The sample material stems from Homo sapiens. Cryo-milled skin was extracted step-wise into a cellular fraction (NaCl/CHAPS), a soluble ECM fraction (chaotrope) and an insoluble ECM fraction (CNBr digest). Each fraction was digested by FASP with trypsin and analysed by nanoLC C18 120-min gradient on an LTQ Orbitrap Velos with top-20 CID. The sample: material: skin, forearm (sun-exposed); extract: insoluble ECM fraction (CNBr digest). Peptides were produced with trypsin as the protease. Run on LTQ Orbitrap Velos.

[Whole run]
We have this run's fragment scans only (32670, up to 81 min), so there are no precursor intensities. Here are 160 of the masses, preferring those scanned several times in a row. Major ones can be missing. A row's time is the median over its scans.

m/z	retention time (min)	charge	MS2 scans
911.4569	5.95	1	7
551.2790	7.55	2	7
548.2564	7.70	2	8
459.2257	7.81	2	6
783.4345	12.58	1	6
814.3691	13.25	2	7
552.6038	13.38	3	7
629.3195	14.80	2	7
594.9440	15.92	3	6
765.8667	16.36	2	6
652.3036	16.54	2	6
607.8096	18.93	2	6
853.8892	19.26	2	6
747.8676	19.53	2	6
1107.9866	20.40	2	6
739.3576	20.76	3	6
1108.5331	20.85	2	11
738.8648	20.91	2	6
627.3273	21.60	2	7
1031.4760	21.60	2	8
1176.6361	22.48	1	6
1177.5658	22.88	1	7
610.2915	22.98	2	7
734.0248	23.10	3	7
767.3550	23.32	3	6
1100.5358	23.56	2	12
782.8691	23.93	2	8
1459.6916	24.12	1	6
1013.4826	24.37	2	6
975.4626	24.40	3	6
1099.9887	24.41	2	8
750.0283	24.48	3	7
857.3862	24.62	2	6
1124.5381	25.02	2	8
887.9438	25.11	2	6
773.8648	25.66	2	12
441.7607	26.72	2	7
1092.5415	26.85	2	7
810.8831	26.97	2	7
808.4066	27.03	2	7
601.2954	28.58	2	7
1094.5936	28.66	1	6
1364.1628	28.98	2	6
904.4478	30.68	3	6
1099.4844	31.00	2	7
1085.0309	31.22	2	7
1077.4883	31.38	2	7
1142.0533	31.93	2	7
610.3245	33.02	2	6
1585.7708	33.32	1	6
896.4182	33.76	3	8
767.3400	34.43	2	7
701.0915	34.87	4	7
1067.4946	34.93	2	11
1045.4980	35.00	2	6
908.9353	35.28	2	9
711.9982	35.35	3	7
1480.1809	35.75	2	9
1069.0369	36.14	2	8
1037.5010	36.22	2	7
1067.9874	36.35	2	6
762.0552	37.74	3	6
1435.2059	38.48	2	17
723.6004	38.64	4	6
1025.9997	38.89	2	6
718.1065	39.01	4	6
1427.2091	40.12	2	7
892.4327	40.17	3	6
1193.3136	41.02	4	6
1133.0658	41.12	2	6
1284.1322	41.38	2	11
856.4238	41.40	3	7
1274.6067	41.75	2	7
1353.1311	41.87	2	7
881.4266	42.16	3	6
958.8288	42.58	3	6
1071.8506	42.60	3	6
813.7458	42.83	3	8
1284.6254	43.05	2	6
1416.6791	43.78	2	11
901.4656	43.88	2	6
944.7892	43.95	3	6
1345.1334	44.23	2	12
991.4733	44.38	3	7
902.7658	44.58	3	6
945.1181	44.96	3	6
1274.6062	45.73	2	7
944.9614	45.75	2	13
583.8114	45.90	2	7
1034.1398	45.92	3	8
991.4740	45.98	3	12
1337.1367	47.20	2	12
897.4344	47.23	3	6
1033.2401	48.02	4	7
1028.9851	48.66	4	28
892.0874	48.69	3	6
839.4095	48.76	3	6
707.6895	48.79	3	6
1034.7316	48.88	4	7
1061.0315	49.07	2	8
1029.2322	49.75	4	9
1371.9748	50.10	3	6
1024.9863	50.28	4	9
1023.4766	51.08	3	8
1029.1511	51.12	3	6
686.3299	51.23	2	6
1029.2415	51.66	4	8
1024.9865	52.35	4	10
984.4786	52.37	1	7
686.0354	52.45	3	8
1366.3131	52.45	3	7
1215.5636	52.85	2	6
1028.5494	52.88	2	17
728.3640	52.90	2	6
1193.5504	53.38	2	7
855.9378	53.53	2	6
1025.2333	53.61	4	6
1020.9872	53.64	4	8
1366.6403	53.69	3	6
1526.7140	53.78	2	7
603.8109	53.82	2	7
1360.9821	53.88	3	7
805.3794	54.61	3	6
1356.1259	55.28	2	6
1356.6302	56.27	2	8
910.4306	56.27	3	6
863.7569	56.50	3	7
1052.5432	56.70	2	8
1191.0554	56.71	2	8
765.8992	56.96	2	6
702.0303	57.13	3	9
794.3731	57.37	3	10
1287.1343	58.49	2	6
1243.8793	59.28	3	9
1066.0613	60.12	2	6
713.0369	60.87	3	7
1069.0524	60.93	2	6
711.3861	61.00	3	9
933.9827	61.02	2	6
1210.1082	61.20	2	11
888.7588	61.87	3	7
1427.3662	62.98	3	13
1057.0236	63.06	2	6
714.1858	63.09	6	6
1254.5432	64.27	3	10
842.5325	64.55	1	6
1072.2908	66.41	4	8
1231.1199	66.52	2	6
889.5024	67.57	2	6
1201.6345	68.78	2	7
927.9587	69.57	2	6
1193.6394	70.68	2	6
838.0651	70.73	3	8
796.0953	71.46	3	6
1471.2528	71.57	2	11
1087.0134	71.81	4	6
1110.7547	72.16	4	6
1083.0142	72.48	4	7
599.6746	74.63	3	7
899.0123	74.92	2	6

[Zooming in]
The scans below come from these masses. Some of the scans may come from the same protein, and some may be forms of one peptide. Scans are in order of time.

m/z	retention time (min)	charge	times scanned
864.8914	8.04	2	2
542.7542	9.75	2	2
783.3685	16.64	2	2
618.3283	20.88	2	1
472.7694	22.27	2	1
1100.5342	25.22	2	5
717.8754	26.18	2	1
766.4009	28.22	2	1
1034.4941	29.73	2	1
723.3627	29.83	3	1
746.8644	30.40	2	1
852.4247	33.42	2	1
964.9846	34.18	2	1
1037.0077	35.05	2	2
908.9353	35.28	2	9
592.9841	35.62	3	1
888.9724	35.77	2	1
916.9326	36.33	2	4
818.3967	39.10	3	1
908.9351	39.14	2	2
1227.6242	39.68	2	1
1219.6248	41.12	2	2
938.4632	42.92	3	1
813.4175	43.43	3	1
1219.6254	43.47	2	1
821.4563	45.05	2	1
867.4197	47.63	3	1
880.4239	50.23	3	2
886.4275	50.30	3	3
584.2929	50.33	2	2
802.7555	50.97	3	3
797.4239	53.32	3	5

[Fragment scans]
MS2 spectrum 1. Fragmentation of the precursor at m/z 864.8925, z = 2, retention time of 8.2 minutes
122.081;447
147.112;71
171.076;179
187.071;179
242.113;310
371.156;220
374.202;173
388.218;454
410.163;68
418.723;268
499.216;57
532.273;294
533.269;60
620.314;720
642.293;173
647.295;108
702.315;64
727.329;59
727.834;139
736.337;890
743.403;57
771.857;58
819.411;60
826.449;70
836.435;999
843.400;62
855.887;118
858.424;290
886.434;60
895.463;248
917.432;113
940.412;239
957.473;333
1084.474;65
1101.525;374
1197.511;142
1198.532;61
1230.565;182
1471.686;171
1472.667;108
Assignments: y1 (147.112), P[Oxidation]G internal (171.076), b2 (187.071), GAP[Oxidation] internal (242.113), b4 (371.156), y4 (388.218), b5-H2O (410.163), b6 (499.216), y6 (532.273), y14-H2O 2+ (642.293), y7 (647.295), y16-H2O 2+ (727.329), y16-NH3 2+ (727.834), y16 2+ (736.337), y17 2+ (771.857), y9-NH3 (843.400), precursor-H2O 2+ (855.887), y10 (957.473), y12 (1101.525), b13 (1197.511), y13 (1230.565), y16 (1471.686)
Leading candidate: EGAP[Oxidation]GAEGSPGRDGSP[Oxidation]GAK, probability 75%
Source protein: Collagen alpha-1(I) chain (COL1A1, P02452), if the peptide is right

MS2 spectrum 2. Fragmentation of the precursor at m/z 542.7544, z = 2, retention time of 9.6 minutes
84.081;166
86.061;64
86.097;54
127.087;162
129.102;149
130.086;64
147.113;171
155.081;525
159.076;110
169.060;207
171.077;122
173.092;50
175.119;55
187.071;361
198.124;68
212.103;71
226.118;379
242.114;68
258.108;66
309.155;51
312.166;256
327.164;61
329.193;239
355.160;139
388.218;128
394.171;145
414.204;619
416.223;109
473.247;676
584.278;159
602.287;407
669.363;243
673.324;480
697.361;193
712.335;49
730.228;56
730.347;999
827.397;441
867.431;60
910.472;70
Assignments: PG-CO internal (127.087), PG internal (155.081), a2 (159.076), b2-H2O (169.060), y1 (175.119), b2 (187.071), GAP internal (226.118), GSP internal (242.114), b3 (258.108), y3-NH3 (312.166), a4 (327.164), y3 (329.193), b4 (355.160), b5-H2O (394.171), y9 2+ (414.204), y4 (416.223), y5 (473.247), y6-H2O (584.278), y6 (602.287), y7 (673.324), y8-H2O (712.335), y8 (730.347), y9 (827.397)
Leading candidate: EGAPGAEGSPGR, probability 99%
Source protein: Collagen alpha-1(I) chain (COL1A1, P02452)

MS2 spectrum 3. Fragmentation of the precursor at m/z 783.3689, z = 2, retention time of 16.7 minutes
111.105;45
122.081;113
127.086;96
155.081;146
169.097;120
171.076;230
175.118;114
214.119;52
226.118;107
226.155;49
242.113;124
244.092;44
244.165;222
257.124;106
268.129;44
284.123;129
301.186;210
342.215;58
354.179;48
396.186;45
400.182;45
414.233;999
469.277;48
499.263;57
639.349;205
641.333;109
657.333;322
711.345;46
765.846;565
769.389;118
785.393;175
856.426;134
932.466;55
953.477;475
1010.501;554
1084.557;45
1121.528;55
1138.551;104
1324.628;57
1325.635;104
Assignments: y1 (175.118), a3 (214.119), GPA internal (226.118), b3 (242.113), PGE internal (284.123), PSGAS internal (400.182), y7 (641.333), y16 2+ (711.345), y9 (769.389), y10 (856.426), y11 (953.477), y12 (1010.501), y13-NH3 (1121.528), y13 (1138.551), y15 (1324.628)
Leading candidate: GSPGEQGPSGASGPAGPR, probability 99%
Source protein: Collagen alpha-1(I) chain (COL1A1, P02452)

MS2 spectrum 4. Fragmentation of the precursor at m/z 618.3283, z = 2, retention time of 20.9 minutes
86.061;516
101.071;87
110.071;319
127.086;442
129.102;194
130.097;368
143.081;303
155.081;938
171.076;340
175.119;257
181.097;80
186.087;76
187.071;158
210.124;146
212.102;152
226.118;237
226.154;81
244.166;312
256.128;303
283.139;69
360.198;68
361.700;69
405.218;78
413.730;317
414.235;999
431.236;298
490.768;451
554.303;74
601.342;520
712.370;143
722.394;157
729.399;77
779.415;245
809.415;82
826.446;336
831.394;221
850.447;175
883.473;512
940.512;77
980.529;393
Assignments: immonium Q (101.071), a2 (127.086), b2 (155.081), y1 (175.119), QG internal (186.087), PQ internal (226.118), b3 (256.128), GPQ internal (283.139), y3 (360.198), y8-NH3 2+ (405.218), y8 2+ (413.730), y4 (431.236), y10 2+ (490.768), y6 (601.342), y7-NH3 (712.370), y7 (729.399), y8 (826.446), y9 (883.473), y10 (980.529)
Leading candidate: PGTPGPQGIAGQR, probability 99%
Source protein: Collagen alpha-1(I) chain (COL1A1, P02452)

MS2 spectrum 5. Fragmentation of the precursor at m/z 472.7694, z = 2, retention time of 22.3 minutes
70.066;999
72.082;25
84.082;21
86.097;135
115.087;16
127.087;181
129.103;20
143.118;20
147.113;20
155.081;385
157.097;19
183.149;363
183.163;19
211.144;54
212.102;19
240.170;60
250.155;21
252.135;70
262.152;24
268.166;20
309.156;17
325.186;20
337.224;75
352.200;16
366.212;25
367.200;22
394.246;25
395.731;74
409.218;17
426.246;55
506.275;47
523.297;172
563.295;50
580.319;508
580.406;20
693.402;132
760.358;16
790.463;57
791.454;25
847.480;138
Assignments: immonium P (70.066), immonium L/I (86.097), a2 (127.087), b2 (155.081), PI-CO internal (183.149), PI internal (211.144), b3 (252.135), y5 2+ (262.152), GPI internal (268.166), GPPG internal (309.156), GPIG internal (325.186), y8 2+ (395.731), y4-NH3 (409.218), y4 (426.246), y5-NH3 (506.275), y5 (523.297), y6-NH3 (563.295), y6 (580.319), y7 (693.402), y8 (790.463), y9 (847.480)
Leading candidate: PGPIGPPGPR, probability 99%
Source protein: Collagen alpha-1(I) chain (COL1A1, P02452) (or a close relative)

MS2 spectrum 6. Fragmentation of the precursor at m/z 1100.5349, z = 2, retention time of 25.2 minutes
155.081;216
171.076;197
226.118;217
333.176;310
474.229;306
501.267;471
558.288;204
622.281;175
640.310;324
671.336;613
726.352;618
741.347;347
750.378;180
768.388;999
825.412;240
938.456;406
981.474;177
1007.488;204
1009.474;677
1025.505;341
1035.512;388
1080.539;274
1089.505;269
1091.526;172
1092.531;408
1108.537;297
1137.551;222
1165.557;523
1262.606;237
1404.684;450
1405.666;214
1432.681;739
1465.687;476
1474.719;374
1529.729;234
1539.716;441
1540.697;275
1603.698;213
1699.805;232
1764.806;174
Assignments: GP internal (155.081), P[Oxidation]G internal (171.076), GPA internal (226.118), y3 (333.176), y5 (501.267), y6 (558.288), y7 (671.336), b8 (726.352), y8-H2O (750.378), y8 (768.388), y9 (825.412), y10 (938.456), a11 (981.474), b11 (1009.474), y11 (1035.512), a12 (1080.539), precursor-H2O 2+ (1091.526), y12 (1092.531), b12 (1108.537), b13 (1165.557), b14 (1262.606), a16 (1404.684), b16 (1432.681), y16 (1474.719), b17 (1529.729), b19 (1699.805)
Leading candidate: GETGPAGRPGEVGPP[Oxidation]GPP[Oxidation]GPAGEK, probability 90%
Source protein: Collagen alpha-1(I) chain (COL1A1, P02452)

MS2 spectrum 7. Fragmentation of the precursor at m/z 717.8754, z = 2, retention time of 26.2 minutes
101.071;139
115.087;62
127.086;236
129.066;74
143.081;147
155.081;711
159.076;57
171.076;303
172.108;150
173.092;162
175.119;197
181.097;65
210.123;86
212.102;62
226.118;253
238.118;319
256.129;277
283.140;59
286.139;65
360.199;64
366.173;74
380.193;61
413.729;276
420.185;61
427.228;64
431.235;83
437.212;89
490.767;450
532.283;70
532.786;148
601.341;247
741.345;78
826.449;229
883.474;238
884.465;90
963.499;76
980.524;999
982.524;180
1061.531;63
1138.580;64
Relative to scan 4, the neutral mass is about 199.09 Da heavier. The peaks in common include that scan's y3, y4, y6, y8, y8 2+, y9, y10 and y10 2+.
Assignments: a2 (101.071), PG-CO internal (127.086), b2 (129.066), PG internal (155.081), GT internal (159.076), a3 (172.108), y1 (175.119), PQ internal (226.118), PGT-H2O internal (238.118), PGT internal (256.129), GPQ internal (283.140), y3 (360.199), PGPQ internal (380.193), y8 2+ (413.729), y4 (431.235), b6-H2O (437.212), y10 2+ (490.767), y11-H2O 2+ (532.283), y6 (601.341), y8 (826.449), y9 (883.474), y10-NH3 (963.499), y10 (980.524)
Leading candidate: AGAPGTPGPQGIAGQR, probability 99%
Source protein: Collagen alpha-1(I) chain (COL1A1, P02452)

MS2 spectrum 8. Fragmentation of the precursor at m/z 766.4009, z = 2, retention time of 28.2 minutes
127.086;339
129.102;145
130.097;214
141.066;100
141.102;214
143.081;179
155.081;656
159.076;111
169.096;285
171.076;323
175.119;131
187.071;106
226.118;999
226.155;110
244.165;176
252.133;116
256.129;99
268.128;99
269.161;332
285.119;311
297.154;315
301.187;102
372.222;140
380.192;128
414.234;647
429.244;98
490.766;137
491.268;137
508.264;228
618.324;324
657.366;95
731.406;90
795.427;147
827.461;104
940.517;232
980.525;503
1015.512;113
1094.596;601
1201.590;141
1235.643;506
Compared with scan 7, this peptide measures about 97.05 Da heavier. Shared peaks include that scan's y1, y10 and y10 2+. Shifted by that mass: that scan's b2 to 226.118 (b3 here).
Assignments: a2 (141.102), b2 (169.096), y1 (175.119), b3 (226.118), PGP internal (252.133), PGT internal (256.129), a4 (269.161), b4 (297.154), PGPQ internal (380.192), y10 2+ (490.766), y10 2+ isotope (491.268), y13 2+ (618.324), y10 (980.525), y13 (1235.643)
Leading candidate: PAGAPGTPGPQGIAGQR, probability 80%
Source protein: Collagen alpha-1(I) chain (COL1A1, P02452), if the peptide is right

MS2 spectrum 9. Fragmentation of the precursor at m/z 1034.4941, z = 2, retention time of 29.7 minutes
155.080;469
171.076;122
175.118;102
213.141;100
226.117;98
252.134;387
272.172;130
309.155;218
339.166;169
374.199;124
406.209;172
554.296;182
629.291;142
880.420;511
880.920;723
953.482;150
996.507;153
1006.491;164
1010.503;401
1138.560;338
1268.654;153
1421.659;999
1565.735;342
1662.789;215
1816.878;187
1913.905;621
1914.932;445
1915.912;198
Compared with scan 3, this peptide measures about 502.25 Da heavier. Recurring here: scan 3's y1, y11, y12 and y13.
Assignments: b2 (155.080), y1 (175.118), GPA internal (226.117), b3 (252.134), y2 (272.172), b4 (309.155), PPGS internal (339.166), b5 (406.209), y6 (554.296), y20 2+ (880.420), y20 2+ isotope (880.920), y11 (953.482), y12 (1010.503), y13 (1138.560), y16 (1421.659), y18 (1565.735), y19 (1662.789), y21 (1816.878), y22 (1913.905)
Leading candidate: GPPGPPGSPGEQGPSGASGPAGPR, probability 99%
Source protein: Collagen alpha-1(I) chain (COL1A1, P02452)

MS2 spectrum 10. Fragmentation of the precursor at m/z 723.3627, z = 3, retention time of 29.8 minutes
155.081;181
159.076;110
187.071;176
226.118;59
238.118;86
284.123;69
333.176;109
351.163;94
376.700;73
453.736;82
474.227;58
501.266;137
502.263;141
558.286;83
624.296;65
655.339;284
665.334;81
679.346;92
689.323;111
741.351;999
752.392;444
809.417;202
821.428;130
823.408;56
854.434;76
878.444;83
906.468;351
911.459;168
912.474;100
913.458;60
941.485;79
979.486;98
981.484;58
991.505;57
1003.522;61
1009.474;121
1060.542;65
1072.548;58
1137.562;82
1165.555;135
Relative to scan 6, this peptide measures about 31.99 Da lighter. Shared peaks include that scan's b11, b13, y3, y5 and y6. Shifted by that mass: that scan's y10 to 906.468, y11 to 1003.522, y12 to 1060.542.
Assignments: GP internal (155.081), a2 (159.076), b2 (187.071), GPA internal (226.118), PGE internal (284.123), y3 (333.176), y8 2+ (376.700), y10 2+ (453.736), y5 (501.266), y11 2+ (502.263), y6 (558.286), y7 (655.339), y8 (752.392), y9 (809.417), b9 (823.408), y10 (906.468), y20 2+ (912.474), y22 2+ (991.505), y11 (1003.522), b11 (1009.474), y12 (1060.542), a13 (1137.562), b13 (1165.555)
Leading candidate: GETGPAGRPGEVGPPGPPGPAGEK, probability 99%
Source protein: Collagen alpha-1(I) chain (COL1A1, P02452)

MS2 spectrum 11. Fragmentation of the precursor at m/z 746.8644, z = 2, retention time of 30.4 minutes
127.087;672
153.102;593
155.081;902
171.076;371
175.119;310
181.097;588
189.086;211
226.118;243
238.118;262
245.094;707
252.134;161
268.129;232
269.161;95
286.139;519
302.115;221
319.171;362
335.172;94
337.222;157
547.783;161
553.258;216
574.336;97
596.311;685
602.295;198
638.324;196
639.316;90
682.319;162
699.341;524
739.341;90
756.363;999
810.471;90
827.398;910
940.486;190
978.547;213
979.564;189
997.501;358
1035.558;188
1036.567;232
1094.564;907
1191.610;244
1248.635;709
Assignments: GP-CO internal (127.087), GP internal (155.081), y1 (175.119), b2-CH4SO (181.097), AGP internal (226.118), b3-CH4SO (238.118), b2 (245.094), GPP internal (252.134), b3 (302.115), y3 (319.171), b4-CH4SO (335.172), y12 2+ (547.783), y13 2+ (596.311), y6 (602.295), y7-NH3 (682.319), y7 (699.341), y8-NH3 (739.341), y8 (756.363), y9 (827.398), y10 (940.486), y11 (997.501), y12 (1094.564), y13 (1191.610), y14 (1248.635)
Leading candidate: PM[Oxidation]GPPGLAGPPGESGR, probability 70%; else P[Oxidation]MGPPGLAGPPGESGR, probability 30%
The peaks do not settle the modification site.
Source protein: Collagen alpha-1(I) chain (COL1A1, P02452)

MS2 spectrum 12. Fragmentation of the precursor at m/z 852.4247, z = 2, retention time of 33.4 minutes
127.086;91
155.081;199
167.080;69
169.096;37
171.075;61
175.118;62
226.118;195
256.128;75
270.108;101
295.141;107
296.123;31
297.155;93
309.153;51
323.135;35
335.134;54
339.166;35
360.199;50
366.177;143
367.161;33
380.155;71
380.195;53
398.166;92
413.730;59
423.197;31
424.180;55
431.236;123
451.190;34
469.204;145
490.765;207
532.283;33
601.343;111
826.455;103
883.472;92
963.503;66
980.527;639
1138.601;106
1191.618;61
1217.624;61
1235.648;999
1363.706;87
Against scan 7, this peptide measures about 269.10 Da heavier. Shared peaks include that scan's y1, y3, y4, y6, y8, y9, y10 and y10 2+. Moved by the same mass: scan 7's b2 to 398.166 (b5 here).
Assignments: GP-CO internal (127.086), GP internal (155.081), PA internal (169.096), y1 (175.118), PQ internal (226.118), PGT internal (256.128), b3 (270.108), PAGA internal (297.155), b4-H2O (323.135), y3 (360.199), b5-H2O (380.155), PGPQ internal (380.195), b5 (398.166), y4 (431.236), b6-H2O (451.190), b6 (469.204), y10 2+ (490.765), y11-H2O 2+ (532.283), y6 (601.343), y8 (826.455), y9 (883.472), y10-NH3 (963.503), y10 (980.527), y12 (1138.601), y13 (1235.648), y15 (1363.706)
Leading candidate: DGPAGAPGTPGPQGIAGQR, probability 99%
Source protein: Collagen alpha-1(I) chain (COL1A1, P02452)

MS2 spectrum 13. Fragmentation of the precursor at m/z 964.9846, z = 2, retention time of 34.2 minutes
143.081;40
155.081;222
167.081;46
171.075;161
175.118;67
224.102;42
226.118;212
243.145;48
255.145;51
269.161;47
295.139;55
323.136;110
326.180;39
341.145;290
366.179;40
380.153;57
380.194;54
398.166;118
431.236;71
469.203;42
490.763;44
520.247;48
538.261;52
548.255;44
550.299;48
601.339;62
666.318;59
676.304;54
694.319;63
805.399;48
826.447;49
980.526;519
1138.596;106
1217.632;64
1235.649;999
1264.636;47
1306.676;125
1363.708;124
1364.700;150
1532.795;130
Compared with scan 12, this peptide measures about 225.12 Da heavier. Shared peaks include that scan's y1, y4, y6, y8, y10, y12, y13 and y15. Moved by the same mass: scan 12's b6 to 694.319 (b9 here).
Assignments: b2 (155.081), y1 (175.118), b3 (226.118), b4-H2O (323.136), b4 (341.145), b5-H2O (380.153), PGPQ internal (380.194), b5 (398.166), y4 (431.236), PGPQGI internal (550.299), y6 (601.339), a9 (666.318), b9-H2O (676.304), b9 (694.319), y8 (826.447), y10 (980.526), y12 (1138.596), y13-H2O (1217.632), y13 (1235.649), y14 (1306.676), y15 (1363.708), y15 isotope (1364.700)
Leading candidate: PGADGPAGAPGTPGPQGIAGQR, probability 99%
Source protein: Collagen alpha-1(I) chain (COL1A1, P02452)

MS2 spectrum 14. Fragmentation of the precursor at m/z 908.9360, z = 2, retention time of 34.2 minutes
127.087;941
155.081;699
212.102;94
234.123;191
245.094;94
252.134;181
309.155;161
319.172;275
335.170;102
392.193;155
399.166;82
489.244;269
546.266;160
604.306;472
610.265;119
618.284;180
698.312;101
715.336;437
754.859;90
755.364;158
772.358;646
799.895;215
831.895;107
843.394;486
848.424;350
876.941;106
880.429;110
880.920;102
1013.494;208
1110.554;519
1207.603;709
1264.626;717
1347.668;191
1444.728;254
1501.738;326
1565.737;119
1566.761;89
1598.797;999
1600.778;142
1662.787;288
Assignments: a2 (127.087), b2 (155.081), b3-H2O (234.123), PM[Oxidation] internal (245.094), b3 (252.134), b4 (309.155), y3 (319.172), PGPM[Oxidation] internal (399.166), b6-CH4SO (489.244), b7-CH4SO (546.266), y13 2+ (604.306), b7 (610.265), y6 (618.284), y7-NH3 (698.312), y7 (715.336), y16 2+ (754.859), y16 2+ isotope (755.364), y8 (772.358), y18-CH4SO 2+ (799.895), y18 2+ (831.895), y9 (843.394), y19-CH4SO 2+ (848.424), precursor-CH4SO 2+ (876.941), y19 2+ (880.429), y11 (1013.494), y12 (1110.554), y13 (1207.603), y14 (1264.626), y15-CH4SO (1347.668), y17-CH4SO (1501.738), y17 (1565.737), y18-CH4SO (1598.797), y18 (1662.787)
Leading candidate: GPPGPM[Oxidation]GPPGLAGPP[Oxidation]GESGR, probability 45%; else GPPGP[Oxidation]MGPPGLAGPP[Oxidation]GESGR, probability 30%
The peaks do not settle the modification site.
Source protein: Collagen alpha-1(I) chain (COL1A1, P02452), if the peptide is right

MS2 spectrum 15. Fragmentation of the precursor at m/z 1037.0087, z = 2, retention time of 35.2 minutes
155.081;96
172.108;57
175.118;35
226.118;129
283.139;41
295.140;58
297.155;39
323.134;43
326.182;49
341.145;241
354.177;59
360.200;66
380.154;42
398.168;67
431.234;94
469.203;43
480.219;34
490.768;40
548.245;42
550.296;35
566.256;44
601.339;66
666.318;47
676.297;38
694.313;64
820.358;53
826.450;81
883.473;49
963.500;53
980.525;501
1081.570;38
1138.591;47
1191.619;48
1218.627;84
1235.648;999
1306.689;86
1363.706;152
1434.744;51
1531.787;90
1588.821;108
Compared with scan 13, the neutral mass is about 144.05 Da heavier. The peaks in common include that scan's y4, y6, y8, y10, y12, y13, y14 and y15.
Assignments: PG internal (155.081), y1 (175.118), PQ internal (226.118), GPQ internal (283.139), PAGA internal (297.155), PGAD internal (341.145), y3 (360.200), PGADG internal (398.168), y4 (431.234), PGPQGI internal (550.296), y6 (601.339), b11-H2O (820.358), y8 (826.450), y9 (883.473), y10-NH3 (963.500), y10 (980.525), y11 (1081.570), y12 (1138.591), y13-NH3 (1218.627), y13 (1235.648), y14 (1306.689), y15 (1363.706), y16 (1434.744), y17 (1531.787), y18 (1588.821)
Leading candidate: GSPGADGPAGAPGTPGPQGIAGQR, probability 99%
Source protein: Collagen alpha-1(I) chain (COL1A1, P02452)

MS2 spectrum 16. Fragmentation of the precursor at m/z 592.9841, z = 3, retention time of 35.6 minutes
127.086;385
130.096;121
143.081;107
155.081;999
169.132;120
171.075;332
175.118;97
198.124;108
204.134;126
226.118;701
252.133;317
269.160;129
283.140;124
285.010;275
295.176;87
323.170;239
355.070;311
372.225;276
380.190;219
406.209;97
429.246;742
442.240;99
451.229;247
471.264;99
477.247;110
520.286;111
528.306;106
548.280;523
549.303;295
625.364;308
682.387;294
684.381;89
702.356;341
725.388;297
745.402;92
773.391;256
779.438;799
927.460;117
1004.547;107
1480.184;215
Assignments: GP-CO internal (127.086), GP internal (155.081), a3 (198.124), y2 (204.134), b3 (226.118), GPP internal (252.133), GAPG internal (283.140), a4 (295.176), b4 (323.170), y4 (372.225), PGAPG internal (380.190), y5 (429.246), PGAPGA internal (451.229), b6 (477.247), a7 (520.286), y6 (528.306), b7 (548.280), y7 (625.364), y8 (682.387), b9 (702.356), a10 (745.402), b10 (773.391), y9 (779.438), b12 (927.460), y12 (1004.547)
Leading candidate: PAGPPGAPGAPGAPGPVGPAGK, probability 99%
Source protein: Collagen alpha-1(I) chain (COL1A1, P02452)

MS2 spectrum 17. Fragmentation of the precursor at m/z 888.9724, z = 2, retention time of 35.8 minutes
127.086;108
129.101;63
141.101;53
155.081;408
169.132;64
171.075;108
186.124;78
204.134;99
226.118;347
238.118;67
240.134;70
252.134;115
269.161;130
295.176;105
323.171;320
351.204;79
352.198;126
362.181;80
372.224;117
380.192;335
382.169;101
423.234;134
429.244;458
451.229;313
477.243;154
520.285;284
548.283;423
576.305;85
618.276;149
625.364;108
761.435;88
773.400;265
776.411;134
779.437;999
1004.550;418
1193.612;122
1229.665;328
The same neutral mass as scan 16, in a different charge state and at about the same time. The peaks in common include scan 16's b7, b10, y2, y4, y5, y7, y9 and y12.
Assignments: GP-CO internal (127.086), y1-H2O (129.101), a2 (141.101), GP internal (155.081), y2-H2O (186.124), y2 (204.134), b3 (226.118), GPP internal (252.134), a4 (295.176), b4 (323.171), PGPV internal (351.204), y4 (372.224), PGAPG internal (380.192), y5 (429.244), PGAPGA internal (451.229), b6 (477.243), a7 (520.285), b7 (548.283), y7 (625.364), b10 (773.400), y19 2+ (776.411), y9 (779.437), y12 (1004.550), y15 (1229.665)
Leading candidate: PAGPPGAPGAPGAPGPVGPAGK, probability 90%
Source protein: Collagen alpha-1(I) chain (COL1A1, P02452)

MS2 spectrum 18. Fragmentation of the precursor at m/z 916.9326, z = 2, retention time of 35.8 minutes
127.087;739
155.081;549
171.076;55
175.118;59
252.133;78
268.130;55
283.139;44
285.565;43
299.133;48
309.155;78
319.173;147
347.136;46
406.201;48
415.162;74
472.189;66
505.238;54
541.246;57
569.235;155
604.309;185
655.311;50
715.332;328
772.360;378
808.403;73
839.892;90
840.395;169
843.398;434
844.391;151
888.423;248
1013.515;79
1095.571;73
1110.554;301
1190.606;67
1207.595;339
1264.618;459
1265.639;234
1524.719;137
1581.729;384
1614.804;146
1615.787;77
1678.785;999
Assignments: a2 (127.087), b2 (155.081), GP[Oxidation] internal (171.076), y1 (175.118), b3 (252.133), PGP[Oxidation] internal (268.130), b4 (309.155), y3 (319.173), PGP[Oxidation]M[Oxidation] internal (415.162), PGP[Oxidation]M[Oxidation]G internal (472.189), y5 (505.238), a6 (541.246), b6 (569.235), y13 2+ (604.309), y7 (715.332), y8 (772.360), y18 2+ (839.892), y18 2+ isotope (840.395), y9 (843.398), y19 2+ (888.423), y11 (1013.515), y12 (1110.554), y13 (1207.595), y14 (1264.618), y16 (1524.719), y17 (1581.729), y18 (1678.785)
Leading candidate: GPPGP[Oxidation]M[Oxidation]GPPGLAGPP[Oxidation]GESGR, probability 60%; else GPP[Oxidation]GPM[Oxidation]GPPGLAGPP[Oxidation]GESGR, probability 10%
The peaks do not settle the modification site.
Source protein: Collagen alpha-1(I) chain (COL1A1, P02452), if the peptide is right

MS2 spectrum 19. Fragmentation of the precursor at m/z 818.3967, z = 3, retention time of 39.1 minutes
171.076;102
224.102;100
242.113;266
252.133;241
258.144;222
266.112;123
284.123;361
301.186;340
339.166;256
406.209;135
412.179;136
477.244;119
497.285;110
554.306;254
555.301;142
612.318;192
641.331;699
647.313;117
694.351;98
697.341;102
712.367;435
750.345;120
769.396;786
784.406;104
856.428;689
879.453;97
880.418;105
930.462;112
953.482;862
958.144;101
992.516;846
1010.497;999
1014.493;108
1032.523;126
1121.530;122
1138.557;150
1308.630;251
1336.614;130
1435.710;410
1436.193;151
Against scan 9, this peptide measures about 385.19 Da heavier. The peaks in common include scan 9's y6, y11, y12, y13 and y20 2+. Moved by the same mass: scan 9's b4 to 694.351 (b8 here).
Assignments: PGS-H2O internal (224.102), PGS internal (242.113), GPP internal (252.133), b3 (258.144), PGE-H2O internal (266.112), PGE internal (284.123), PPGS internal (339.166), PGPPG internal (406.209), PGEQ internal (412.179), y11 2+ (477.244), y5 (497.285), y6 (554.306), y7 (641.331), b8 (694.351), y8 (712.367), y9 (769.396), y10 (856.428), y20 2+ (880.418), y11 (953.482), y12 (1010.497), b12-H2O (1014.493), b12 (1032.523), y13-NH3 (1121.530), y13 (1138.557)
Leading candidate: SGLQGPPGPPGSPGEQGPSGASGPAGPR, probability 90%
Source protein: Collagen alpha-1(I) chain (COL1A1, P02452)

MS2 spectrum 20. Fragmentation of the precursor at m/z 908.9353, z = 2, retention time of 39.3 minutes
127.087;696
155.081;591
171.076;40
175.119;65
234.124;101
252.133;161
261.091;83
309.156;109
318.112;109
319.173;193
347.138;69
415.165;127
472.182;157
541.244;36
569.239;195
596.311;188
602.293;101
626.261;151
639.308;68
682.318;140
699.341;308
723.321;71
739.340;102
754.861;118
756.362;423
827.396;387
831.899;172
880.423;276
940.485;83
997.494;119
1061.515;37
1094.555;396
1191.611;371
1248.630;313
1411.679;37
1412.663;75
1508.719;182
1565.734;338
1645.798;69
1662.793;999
Assignments: a2 (127.087), b2 (155.081), y1 (175.119), b3-H2O (234.124), b3 (252.133), PM[Dioxidation] internal (261.091), b4 (309.156), GPM[Dioxidation] internal (318.112), y3 (319.173), PGPM[Dioxidation] internal (415.165), a6 (541.244), b6 (569.239), y13 2+ (596.311), y6 (602.293), b7 (626.261), y7-NH3 (682.318), y7 (699.341), b8 (723.321), y8-NH3 (739.340), y16 2+ (754.861), y8 (756.362), y9 (827.396), y18 2+ (831.899), y19 2+ (880.423), y10 (940.485), y11 (997.494), b12 (1061.515), y12 (1094.555), y13 (1191.611), y14 (1248.630), y15 (1411.679), y16 (1508.719), y17 (1565.734), y18 (1662.793)
Leading candidate: GPPGPM[Dioxidation]GPPGLAGPPGESGR, probability 90%
Source protein: Collagen alpha-1(I) chain (COL1A1, P02452)

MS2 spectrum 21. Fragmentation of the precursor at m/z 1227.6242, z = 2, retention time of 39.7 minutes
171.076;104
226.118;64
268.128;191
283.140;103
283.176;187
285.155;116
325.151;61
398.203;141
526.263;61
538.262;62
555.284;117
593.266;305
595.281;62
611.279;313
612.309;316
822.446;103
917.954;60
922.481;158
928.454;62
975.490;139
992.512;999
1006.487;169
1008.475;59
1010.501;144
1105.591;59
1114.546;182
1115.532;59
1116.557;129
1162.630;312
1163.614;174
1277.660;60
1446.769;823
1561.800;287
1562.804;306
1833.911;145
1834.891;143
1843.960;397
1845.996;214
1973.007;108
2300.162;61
Assignments: P[Oxidation]G internal (171.076), GAP internal (226.118), b3 (268.128), GAPG internal (283.140), PGK internal (283.176), GLN internal (285.155), b4 (325.151), PGKD internal (398.203), y5-NH3 (538.262), y5 (555.284), b8-H2O (593.266), y6-NH3 (595.281), b8 (611.279), y6 (612.309), y8 (822.446), y19 2+ (922.481), y10-NH3 (975.490), y10 (992.512), b12 (1008.475), y11 (1105.591), y12 (1162.630), y15 (1446.769), y16 (1561.800), y16 isotope (1562.804), y19 (1843.960), y25 (2300.162)
Leading candidate: GPP[Oxidation]GSAGAPGKDGLNGLP[Oxidation]GPIGPP[Oxidation]GP[Oxidation]R, probability 20%; else GPP[Oxidation]GSAGAPGKDGLNGLP[Oxidation]GPIGP[Oxidation]P[Oxidation]GPR, probability 20%
The peaks do not settle the modification site.
Source protein: Collagen alpha-1(I) chain (COL1A1, P02452), if the peptide is right

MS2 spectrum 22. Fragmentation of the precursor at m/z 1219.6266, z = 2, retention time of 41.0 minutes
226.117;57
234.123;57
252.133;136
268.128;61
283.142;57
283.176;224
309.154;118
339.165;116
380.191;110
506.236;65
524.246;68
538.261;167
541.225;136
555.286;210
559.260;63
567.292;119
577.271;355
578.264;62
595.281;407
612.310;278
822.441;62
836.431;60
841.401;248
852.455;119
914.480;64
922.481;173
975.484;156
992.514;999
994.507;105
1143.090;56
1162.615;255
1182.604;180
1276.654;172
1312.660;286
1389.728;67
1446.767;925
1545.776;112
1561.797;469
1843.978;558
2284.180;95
Assignments: GAP internal (226.117), b3-H2O (234.123), b3 (252.133), P[Oxidation]GP internal (268.128), GAPG internal (283.142), PGK internal (283.176), b4 (309.154), PPGS internal (339.165), b7-H2O (506.236), b7 (524.246), y5-NH3 (538.261), y5 (555.286), b8-H2O (577.271), b8 (595.281), y6 (612.310), y8 (822.441), y17-H2O 2+ (836.431), y19 2+ (922.481), y10-NH3 (975.484), y10 (992.514), y12 (1162.615), y26-NH3 2+ (1182.604), y13 (1276.654), y14 (1389.728), y15 (1446.767), y16 (1561.797), y19 (1843.978), y25 (2284.180)
Leading candidate: GPPGSAGAPGKDGLNGLP[Oxidation]GPIGPP[Oxidation]GP[Oxidation]R, probability 35%; else GPPGSAGAPGKDGLNGLP[Oxidation]GPIGP[Oxidation]P[Oxidation]GPR, probability 35%
The peaks do not settle the modification site.
Source protein: Collagen alpha-1(I) chain (COL1A1, P02452), if the peptide is right

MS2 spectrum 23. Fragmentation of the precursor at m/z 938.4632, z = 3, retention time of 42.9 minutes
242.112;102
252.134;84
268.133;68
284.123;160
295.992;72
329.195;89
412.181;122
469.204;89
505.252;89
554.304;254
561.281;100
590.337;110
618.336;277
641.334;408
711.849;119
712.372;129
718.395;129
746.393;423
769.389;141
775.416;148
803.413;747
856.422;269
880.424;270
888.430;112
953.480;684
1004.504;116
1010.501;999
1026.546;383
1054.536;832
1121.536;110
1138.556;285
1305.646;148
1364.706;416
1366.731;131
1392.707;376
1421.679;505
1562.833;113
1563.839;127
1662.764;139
Compared with scan 19, this peptide measures about 360.20 Da heavier. Recurring here: that scan's y7, y8, y9, y10, y11, y12, y13 and y20 2+. Moved by the same mass: scan 19's b3 to 618.336 (b6 here), b8 to 1054.536 (b11 here), b12 to 1392.707 (b15 here).
Assignments: PGS internal (242.112), GPP internal (252.134), PGE internal (284.123), y3 (329.195), PGEQ internal (412.181), PGEQG internal (469.204), b5 (505.252), y6 (554.304), a6 (590.337), b6 (618.336), y7 (641.334), y8 (712.372), a7 (718.395), b7 (746.393), y9 (769.389), a8 (775.416), b8 (803.413), y10 (856.422), y20 2+ (880.424), y11 (953.480), y12 (1010.501), a11 (1026.546), b11 (1054.536), y13-NH3 (1121.536), y13 (1138.556), b14 (1305.646), a15 (1364.706), b15 (1392.707), y16 (1421.679), y19 (1662.764)
Leading candidate: RGFSGLQGPPGPPGSPGEQGPSGASGPAGPR, probability 99%
Source protein: Collagen alpha-1(I) chain (COL1A1, P02452)

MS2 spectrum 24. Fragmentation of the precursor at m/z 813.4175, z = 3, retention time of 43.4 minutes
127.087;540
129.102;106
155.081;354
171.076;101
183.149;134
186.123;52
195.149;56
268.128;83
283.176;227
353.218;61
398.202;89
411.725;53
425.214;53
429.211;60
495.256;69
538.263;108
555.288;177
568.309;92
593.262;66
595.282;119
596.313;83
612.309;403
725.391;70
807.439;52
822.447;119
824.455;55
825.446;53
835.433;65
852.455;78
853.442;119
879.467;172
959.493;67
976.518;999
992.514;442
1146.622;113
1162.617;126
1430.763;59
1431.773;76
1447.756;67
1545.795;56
Assignments: a2 (127.087), b2 (155.081), P[Oxidation]G internal (171.076), GK internal (186.123), b3 (268.128), PGK internal (283.176), PGKD internal (398.202), y8 2+ (411.725), y4-NH3 (425.214), y5-NH3 (538.263), y5 (555.288), PGKDGL internal (568.309), b8-H2O (593.262), y6-NH3 (595.282), y6 (612.309), y7 (725.391), y8 (822.447), y9 (879.467), y10-NH3 (959.493), y10 (976.518), y12 (1146.622), y15 (1430.763), y15 isotope (1431.773), y16 (1545.795)
Leading candidate: GPP[Oxidation]GSAGAPGKDGLNGLPGPIGP[Oxidation]P[Oxidation]GPR, probability 20%; else GPP[Oxidation]GSAGAPGKDGLNGLPGPIGPP[Oxidation]GP[Oxidation]R, probability 5%; else GPPGSAGAP[Oxidation]GKDGLNGLPGPIGP[Oxidation]P[Oxidation]GPR, probability 5%
The peaks do not settle the modification site.
Source protein: Collagen alpha-1(I) chain (COL1A1, P02452), if the peptide is right

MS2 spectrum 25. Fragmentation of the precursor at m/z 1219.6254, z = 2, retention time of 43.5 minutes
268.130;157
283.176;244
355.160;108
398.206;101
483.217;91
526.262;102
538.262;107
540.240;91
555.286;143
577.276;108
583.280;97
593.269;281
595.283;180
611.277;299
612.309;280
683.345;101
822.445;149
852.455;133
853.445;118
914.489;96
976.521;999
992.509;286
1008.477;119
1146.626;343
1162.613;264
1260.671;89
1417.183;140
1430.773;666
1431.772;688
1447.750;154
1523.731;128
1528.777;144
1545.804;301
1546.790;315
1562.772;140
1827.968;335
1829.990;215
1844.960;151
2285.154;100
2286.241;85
Assignments: b3 (268.130), PGK internal (283.176), PP[Oxidation]GS internal (355.160), PGKD internal (398.206), b6 (483.217), y5-NH3 (538.262), b7 (540.240), y5 (555.286), a8 (583.280), b8-H2O (593.269), y6-NH3 (595.283), b8 (611.277), y6 (612.309), y8 (822.445), y19 2+ (914.489), y10 (976.521), b12 (1008.477), y12 (1146.626), y13 (1260.671), y15 (1430.773), y15 isotope (1431.772), y16-NH3 (1528.777), y16 (1545.804), y19 (1827.968)
Leading candidate: GPP[Oxidation]GSAGAPGKDGLNGLPGPIGPP[Oxidation]GP[Oxidation]R, probability 20%; else GPP[Oxidation]GSAGAPGKDGLNGLPGPIGP[Oxidation]P[Oxidation]GPR, probability 20%
The peaks do not settle the modification site.
Source protein: Collagen alpha-1(I) chain (COL1A1, P02452), if the peptide is right

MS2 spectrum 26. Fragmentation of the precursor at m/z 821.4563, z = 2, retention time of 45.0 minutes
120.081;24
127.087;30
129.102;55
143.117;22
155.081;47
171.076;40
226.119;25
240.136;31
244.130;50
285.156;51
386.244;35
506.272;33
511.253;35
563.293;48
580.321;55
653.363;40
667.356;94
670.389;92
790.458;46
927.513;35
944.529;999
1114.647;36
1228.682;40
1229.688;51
Assignments: PG-CO internal (127.087), PG internal (155.081), b2-H2O (226.119), b2 (244.130), GLN internal (285.156), y5-NH3 (506.272), b5-NH3 (511.253), y6-NH3 (563.293), y6 (580.321), y8 (790.458), y10-NH3 (927.513), y10 (944.529), y12 (1114.647), y13 (1228.682), y13 isotope (1229.688)
Leading candidate: KDGLNGLPGPIGPPGPR, probability 90%
Source protein: Collagen alpha-1(I) chain (COL1A1, P02452)

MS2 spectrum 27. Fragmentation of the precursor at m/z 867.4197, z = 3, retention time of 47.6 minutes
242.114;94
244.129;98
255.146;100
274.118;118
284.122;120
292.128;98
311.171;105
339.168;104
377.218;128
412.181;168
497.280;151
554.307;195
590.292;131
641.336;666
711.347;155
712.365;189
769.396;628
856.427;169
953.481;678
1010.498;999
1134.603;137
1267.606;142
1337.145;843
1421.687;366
Relative to scan 19, the neutral mass is about 147.07 Da heavier. Recurring here: scan 19's y5, y6, y7, y8, y9, y10, y11 and y12.
Assignments: PGS internal (242.114), y2-NH3 (255.146), b3-H2O (274.118), PGE internal (284.122), b3 (292.128), PPGS internal (339.168), PGEQ internal (412.181), y5 (497.280), y6 (554.307), b6 (590.292), y7 (641.336), y16 2+ (711.347), y8 (712.365), y9 (769.396), y10 (856.427), y11 (953.481), y12 (1010.498), y14 (1267.606), y16 (1421.687)
Leading candidate: FSGLQGPPGPPGSPGEQGPSGASGPAGPR, probability 90%
Source protein: Collagen alpha-1(I) chain (COL1A1, P02452)

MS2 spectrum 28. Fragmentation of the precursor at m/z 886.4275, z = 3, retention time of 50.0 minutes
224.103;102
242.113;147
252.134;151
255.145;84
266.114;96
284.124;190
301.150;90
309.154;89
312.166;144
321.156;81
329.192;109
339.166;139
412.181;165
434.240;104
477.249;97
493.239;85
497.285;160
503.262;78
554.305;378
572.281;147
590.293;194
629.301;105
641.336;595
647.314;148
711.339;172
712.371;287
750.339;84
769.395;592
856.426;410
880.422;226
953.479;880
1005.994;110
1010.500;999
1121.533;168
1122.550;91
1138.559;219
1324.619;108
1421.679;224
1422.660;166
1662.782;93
Compared with scan 27, this peptide measures about 57.02 Da heavier. Shared peaks include scan 27's y7, y8, y9, y10, y11, y12, y16 and y16 2+. Moved by the same mass: scan 27's b6 to 647.314 (b7 here), y14 to 1324.619 (y15 here).
Assignments: PGS-H2O internal (224.103), PGS internal (242.113), GPP internal (252.134), y2-NH3 (255.145), PGE-H2O internal (266.114), PGE internal (284.124), GPPG internal (309.154), y3-NH3 (312.166), y3 (329.192), PPGS internal (339.166), PGEQ internal (412.181), PGPPGS internal (493.239), y5 (497.285), PPGPPG internal (503.262), y6 (554.305), b6-H2O (572.281), b6 (590.293), b7-H2O (629.301), y7 (641.336), b7 (647.314), y16 2+ (711.339), y8 (712.371), y9 (769.395), y10 (856.426), y20 2+ (880.422), y11 (953.479), y12 (1010.500), y13-NH3 (1121.533), y13 (1138.559), y15 (1324.619), y16 (1421.679), y19 (1662.782)
Leading candidate: GFSGLQGPPGPPGSPGEQGPSGASGPAGPR, probability 99%
Source protein: Collagen alpha-1(I) chain (COL1A1, P02452)

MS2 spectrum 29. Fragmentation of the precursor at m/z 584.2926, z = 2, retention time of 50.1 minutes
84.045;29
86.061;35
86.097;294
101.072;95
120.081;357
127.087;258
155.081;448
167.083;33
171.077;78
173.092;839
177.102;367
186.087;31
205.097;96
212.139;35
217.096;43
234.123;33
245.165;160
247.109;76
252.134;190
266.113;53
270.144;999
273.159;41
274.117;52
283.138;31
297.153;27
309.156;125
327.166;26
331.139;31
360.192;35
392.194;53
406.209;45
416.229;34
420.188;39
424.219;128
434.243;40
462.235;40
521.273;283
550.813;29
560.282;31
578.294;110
Assignments: immonium Q-NH3 (84.045), immonium L/I (86.097), immonium Q (101.072), immonium F (120.081), y2-H2O (155.081), y2 (173.092), a2 (177.102), QG internal (186.087), b2 (205.097), y3-H2O (252.134), y3 (270.144), b3-H2O (274.117), QGP internal (283.138), y4-H2O (309.156), y4 (327.166), b4-H2O (331.139), y5 (424.219), a5 (434.243), b5 (462.235), y6 (521.273), y7 (578.294)
Leading candidate: GFSGLQGPPGPPG, probability 99%
Source protein: Collagen alpha-1(I) chain (COL1A1, P02452)

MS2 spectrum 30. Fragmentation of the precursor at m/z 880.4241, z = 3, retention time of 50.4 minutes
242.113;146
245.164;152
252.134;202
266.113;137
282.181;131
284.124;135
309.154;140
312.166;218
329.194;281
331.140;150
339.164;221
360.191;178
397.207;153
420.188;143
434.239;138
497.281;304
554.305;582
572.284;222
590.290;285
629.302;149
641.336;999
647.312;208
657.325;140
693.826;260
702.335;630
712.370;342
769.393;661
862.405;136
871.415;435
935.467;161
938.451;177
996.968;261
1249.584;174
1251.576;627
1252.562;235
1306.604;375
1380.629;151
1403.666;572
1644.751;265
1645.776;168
Assignments: PGS internal (242.113), GPP internal (252.134), PGE-H2O internal (266.113), PGE internal (284.124), GPPG internal (309.154), y3-NH3 (312.166), y3 (329.194), b4-H2O (331.140), PPGS internal (339.164), y5 (497.281), y6 (554.305), b6-H2O (572.284), b6 (590.290), b7-H2O (629.302), y7 (641.336), b7 (647.312), y16-NH3 2+ (693.826), y16 2+ (702.335), y8 (712.370), y9 (769.393), y20-H2O 2+ (862.405), y20 2+ (871.415), y11 (935.467), y23 2+ (996.968), y14 (1249.584), y15 (1306.604), y16 (1403.666), y19 (1644.751)
Leading candidate: GFSGLQGPPGPPGSPGEQGPS[Dehydrated]GASGPAGPR, probability 20%; else GFSGLQGPPGPPGSPGE[Dehydrated]QGPSGASGPAGPR, probability 15%
The peaks do not settle the modification site.
Source protein: Collagen alpha-1(I) chain (COL1A1, P02452), if the peptide is right

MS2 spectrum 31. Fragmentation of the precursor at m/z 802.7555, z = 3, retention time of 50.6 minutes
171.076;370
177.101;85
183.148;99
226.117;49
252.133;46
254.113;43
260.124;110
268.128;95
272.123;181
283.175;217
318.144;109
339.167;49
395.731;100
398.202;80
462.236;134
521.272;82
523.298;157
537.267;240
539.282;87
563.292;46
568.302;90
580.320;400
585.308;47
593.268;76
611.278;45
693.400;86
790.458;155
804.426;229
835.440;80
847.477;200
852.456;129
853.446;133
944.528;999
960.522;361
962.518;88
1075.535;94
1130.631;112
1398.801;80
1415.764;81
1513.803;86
Assignments: b2 (171.076), GAP internal (226.117), PGP internal (252.133), b3 (268.128), PGK internal (283.175), y8 2+ (395.731), PGKD internal (398.202), y5 (523.298), y6-NH3 (563.292), y6 (580.320), b8-H2O (593.268), b8 (611.278), y7 (693.400), y8 (790.458), y9 (847.477), y10 (944.528), y21 2+ (962.518), y16 (1513.803)
Leading candidate: GP[Oxidation]PGSAGAPGKDGLNGLPGPIGPPGPR, probability 20%; else GPP[Oxidation]GSAGAPGKDGLNGLPGPIGPPGPR, probability 20%
The peaks do not settle the modification site.
Source protein: Collagen alpha-1(I) chain (COL1A1, P02452), if the peptide is right

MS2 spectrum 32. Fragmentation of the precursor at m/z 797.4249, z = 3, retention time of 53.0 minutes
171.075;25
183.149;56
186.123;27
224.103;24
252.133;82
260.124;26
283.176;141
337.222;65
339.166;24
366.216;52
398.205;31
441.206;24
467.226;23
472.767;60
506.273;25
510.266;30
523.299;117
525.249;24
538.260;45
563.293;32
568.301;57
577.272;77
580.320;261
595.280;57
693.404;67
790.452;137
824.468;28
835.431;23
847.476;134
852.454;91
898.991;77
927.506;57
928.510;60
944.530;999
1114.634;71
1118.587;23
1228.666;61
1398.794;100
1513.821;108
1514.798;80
Compared with scan 26, this peptide measures about 748.35 Da heavier. Recurring here: scan 26's y6, y8, y10, y12 and y13.
Assignments: GK internal (186.123), b3 (252.133), PGK internal (283.176), PPGS internal (339.166), PGKD internal (398.205), PGSAGA internal (441.206), b6 (467.226), y10 2+ (472.767), y5-NH3 (506.273), y5 (523.299), b13 2+ (525.249), y6-NH3 (563.293), b8-H2O (577.272), y6 (580.320), b8 (595.280), y7 (693.404), y8 (790.452), y9 (847.476), y10-NH3 (927.506), y10-NH3 isotope (928.510), y10 (944.530), y12 (1114.634), y25 2+ (1118.587), y13 (1228.666), y15 (1398.794), y16 (1513.821)
Leading candidate: GPPGSAGAPGKDGLNGLPGPIGPPGPR, probability 98%
Source protein: Collagen alpha-1(I) chain (COL1A1, P02452)

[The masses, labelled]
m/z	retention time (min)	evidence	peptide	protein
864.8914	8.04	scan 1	EGAP[Oxidation]GAEGSPGRDGSP[Oxidation]GAK (uncertain)	COL1A1, if the peptide is right
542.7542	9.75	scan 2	EGAPGAEGSPGR	COL1A1
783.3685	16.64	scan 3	GSPGEQGPSGASGPAGPR	COL1A1
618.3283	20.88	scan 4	PGTPGPQGIAGQR	COL1A1
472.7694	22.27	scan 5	PGPIGPPGPR	COL1A1 (or a close relative)
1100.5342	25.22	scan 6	GETGPAGRPGEVGPP[Oxidation]GPP[Oxidation]GPAGEK	COL1A1
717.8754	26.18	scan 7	AGAPGTPGPQGIAGQR	COL1A1
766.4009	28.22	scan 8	PAGAPGTPGPQGIAGQR (uncertain)	COL1A1, if the peptide is right
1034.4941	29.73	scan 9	GPPGPPGSPGEQGPSGASGPAGPR	COL1A1
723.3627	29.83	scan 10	GETGPAGRPGEVGPPGPPGPAGEK	COL1A1
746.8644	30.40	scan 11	PM[Oxidation]GPPGLAGPPGESGR (site uncertain)	COL1A1
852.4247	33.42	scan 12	DGPAGAPGTPGPQGIAGQR	COL1A1
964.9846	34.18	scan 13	PGADGPAGAPGTPGPQGIAGQR	COL1A1
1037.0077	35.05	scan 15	GSPGADGPAGAPGTPGPQGIAGQR	COL1A1
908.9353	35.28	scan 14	GPPGPM[Oxidation]GPPGLAGPP[Oxidation]GESGR (only a guess)	COL1A1, if the peptide is right
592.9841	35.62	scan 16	PAGPPGAPGAPGAPGPVGPAGK	COL1A1
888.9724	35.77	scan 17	PAGPPGAPGAPGAPGPVGPAGK	COL1A1
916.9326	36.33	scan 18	GPPGP[Oxidation]M[Oxidation]GPPGLAGPP[Oxidation]GESGR (uncertain)	COL1A1, if the peptide is right
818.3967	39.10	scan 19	SGLQGPPGPPGSPGEQGPSGASGPAGPR	COL1A1
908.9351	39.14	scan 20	GPPGPM[Dioxidation]GPPGLAGPPGESGR	COL1A1
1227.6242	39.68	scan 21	GPP[Oxidation]GSAGAPGKDGLNGLP[Oxidation]GPIGPP[Oxidation]GP[Oxidation]R (only a guess)	COL1A1, if the peptide is right
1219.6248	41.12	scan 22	GPPGSAGAPGKDGLNGLP[Oxidation]GPIGPP[Oxidation]GP[Oxidation]R (only a guess)	COL1A1, if the peptide is right
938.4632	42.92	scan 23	RGFSGLQGPPGPPGSPGEQGPSGASGPAGPR	COL1A1
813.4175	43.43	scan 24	GPP[Oxidation]GSAGAPGKDGLNGLPGPIGP[Oxidation]P[Oxidation]GPR (only a guess)	COL1A1, if the peptide is right
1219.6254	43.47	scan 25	GPP[Oxidation]GSAGAPGKDGLNGLPGPIGPP[Oxidation]GP[Oxidation]R (only a guess)	COL1A1, if the peptide is right
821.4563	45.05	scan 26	KDGLNGLPGPIGPPGPR	COL1A1
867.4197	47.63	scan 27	FSGLQGPPGPPGSPGEQGPSGASGPAGPR	COL1A1
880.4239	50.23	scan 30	GFSGLQGPPGPPGSPGEQGPS[Dehydrated]GASGPAGPR (only a guess)	COL1A1, if the peptide is right
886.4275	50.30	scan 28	GFSGLQGPPGPPGSPGEQGPSGASGPAGPR	COL1A1
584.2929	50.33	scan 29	GFSGLQGPPGPPG	COL1A1
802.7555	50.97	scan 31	GP[Oxidation]PGSAGAPGKDGLNGLPGPIGPPGPR (only a guess)	COL1A1, if the peptide is right
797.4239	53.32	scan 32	GPPGSAGAPGKDGLNGLPGPIGPPGPR	COL1A1

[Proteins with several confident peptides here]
- Scans 2, 3, 4, 5, 6, 7, 9, 10, 11, 12, 13, 15, 16, 17, 19, 20, 23, 26, 27, 28, 29 and 32: 20 peptides of Collagen alpha-1(I) chain (COL1A1, P02452). These scans cover residues 911-958, 995-1026, 1041-1062 and 1111-1168 of its 1464 residues. 1 of the peptides could also come from a close relative. Scans 1, 8, 14, 18, 21, 22, 24, 25, 30 and 31 may belong here too.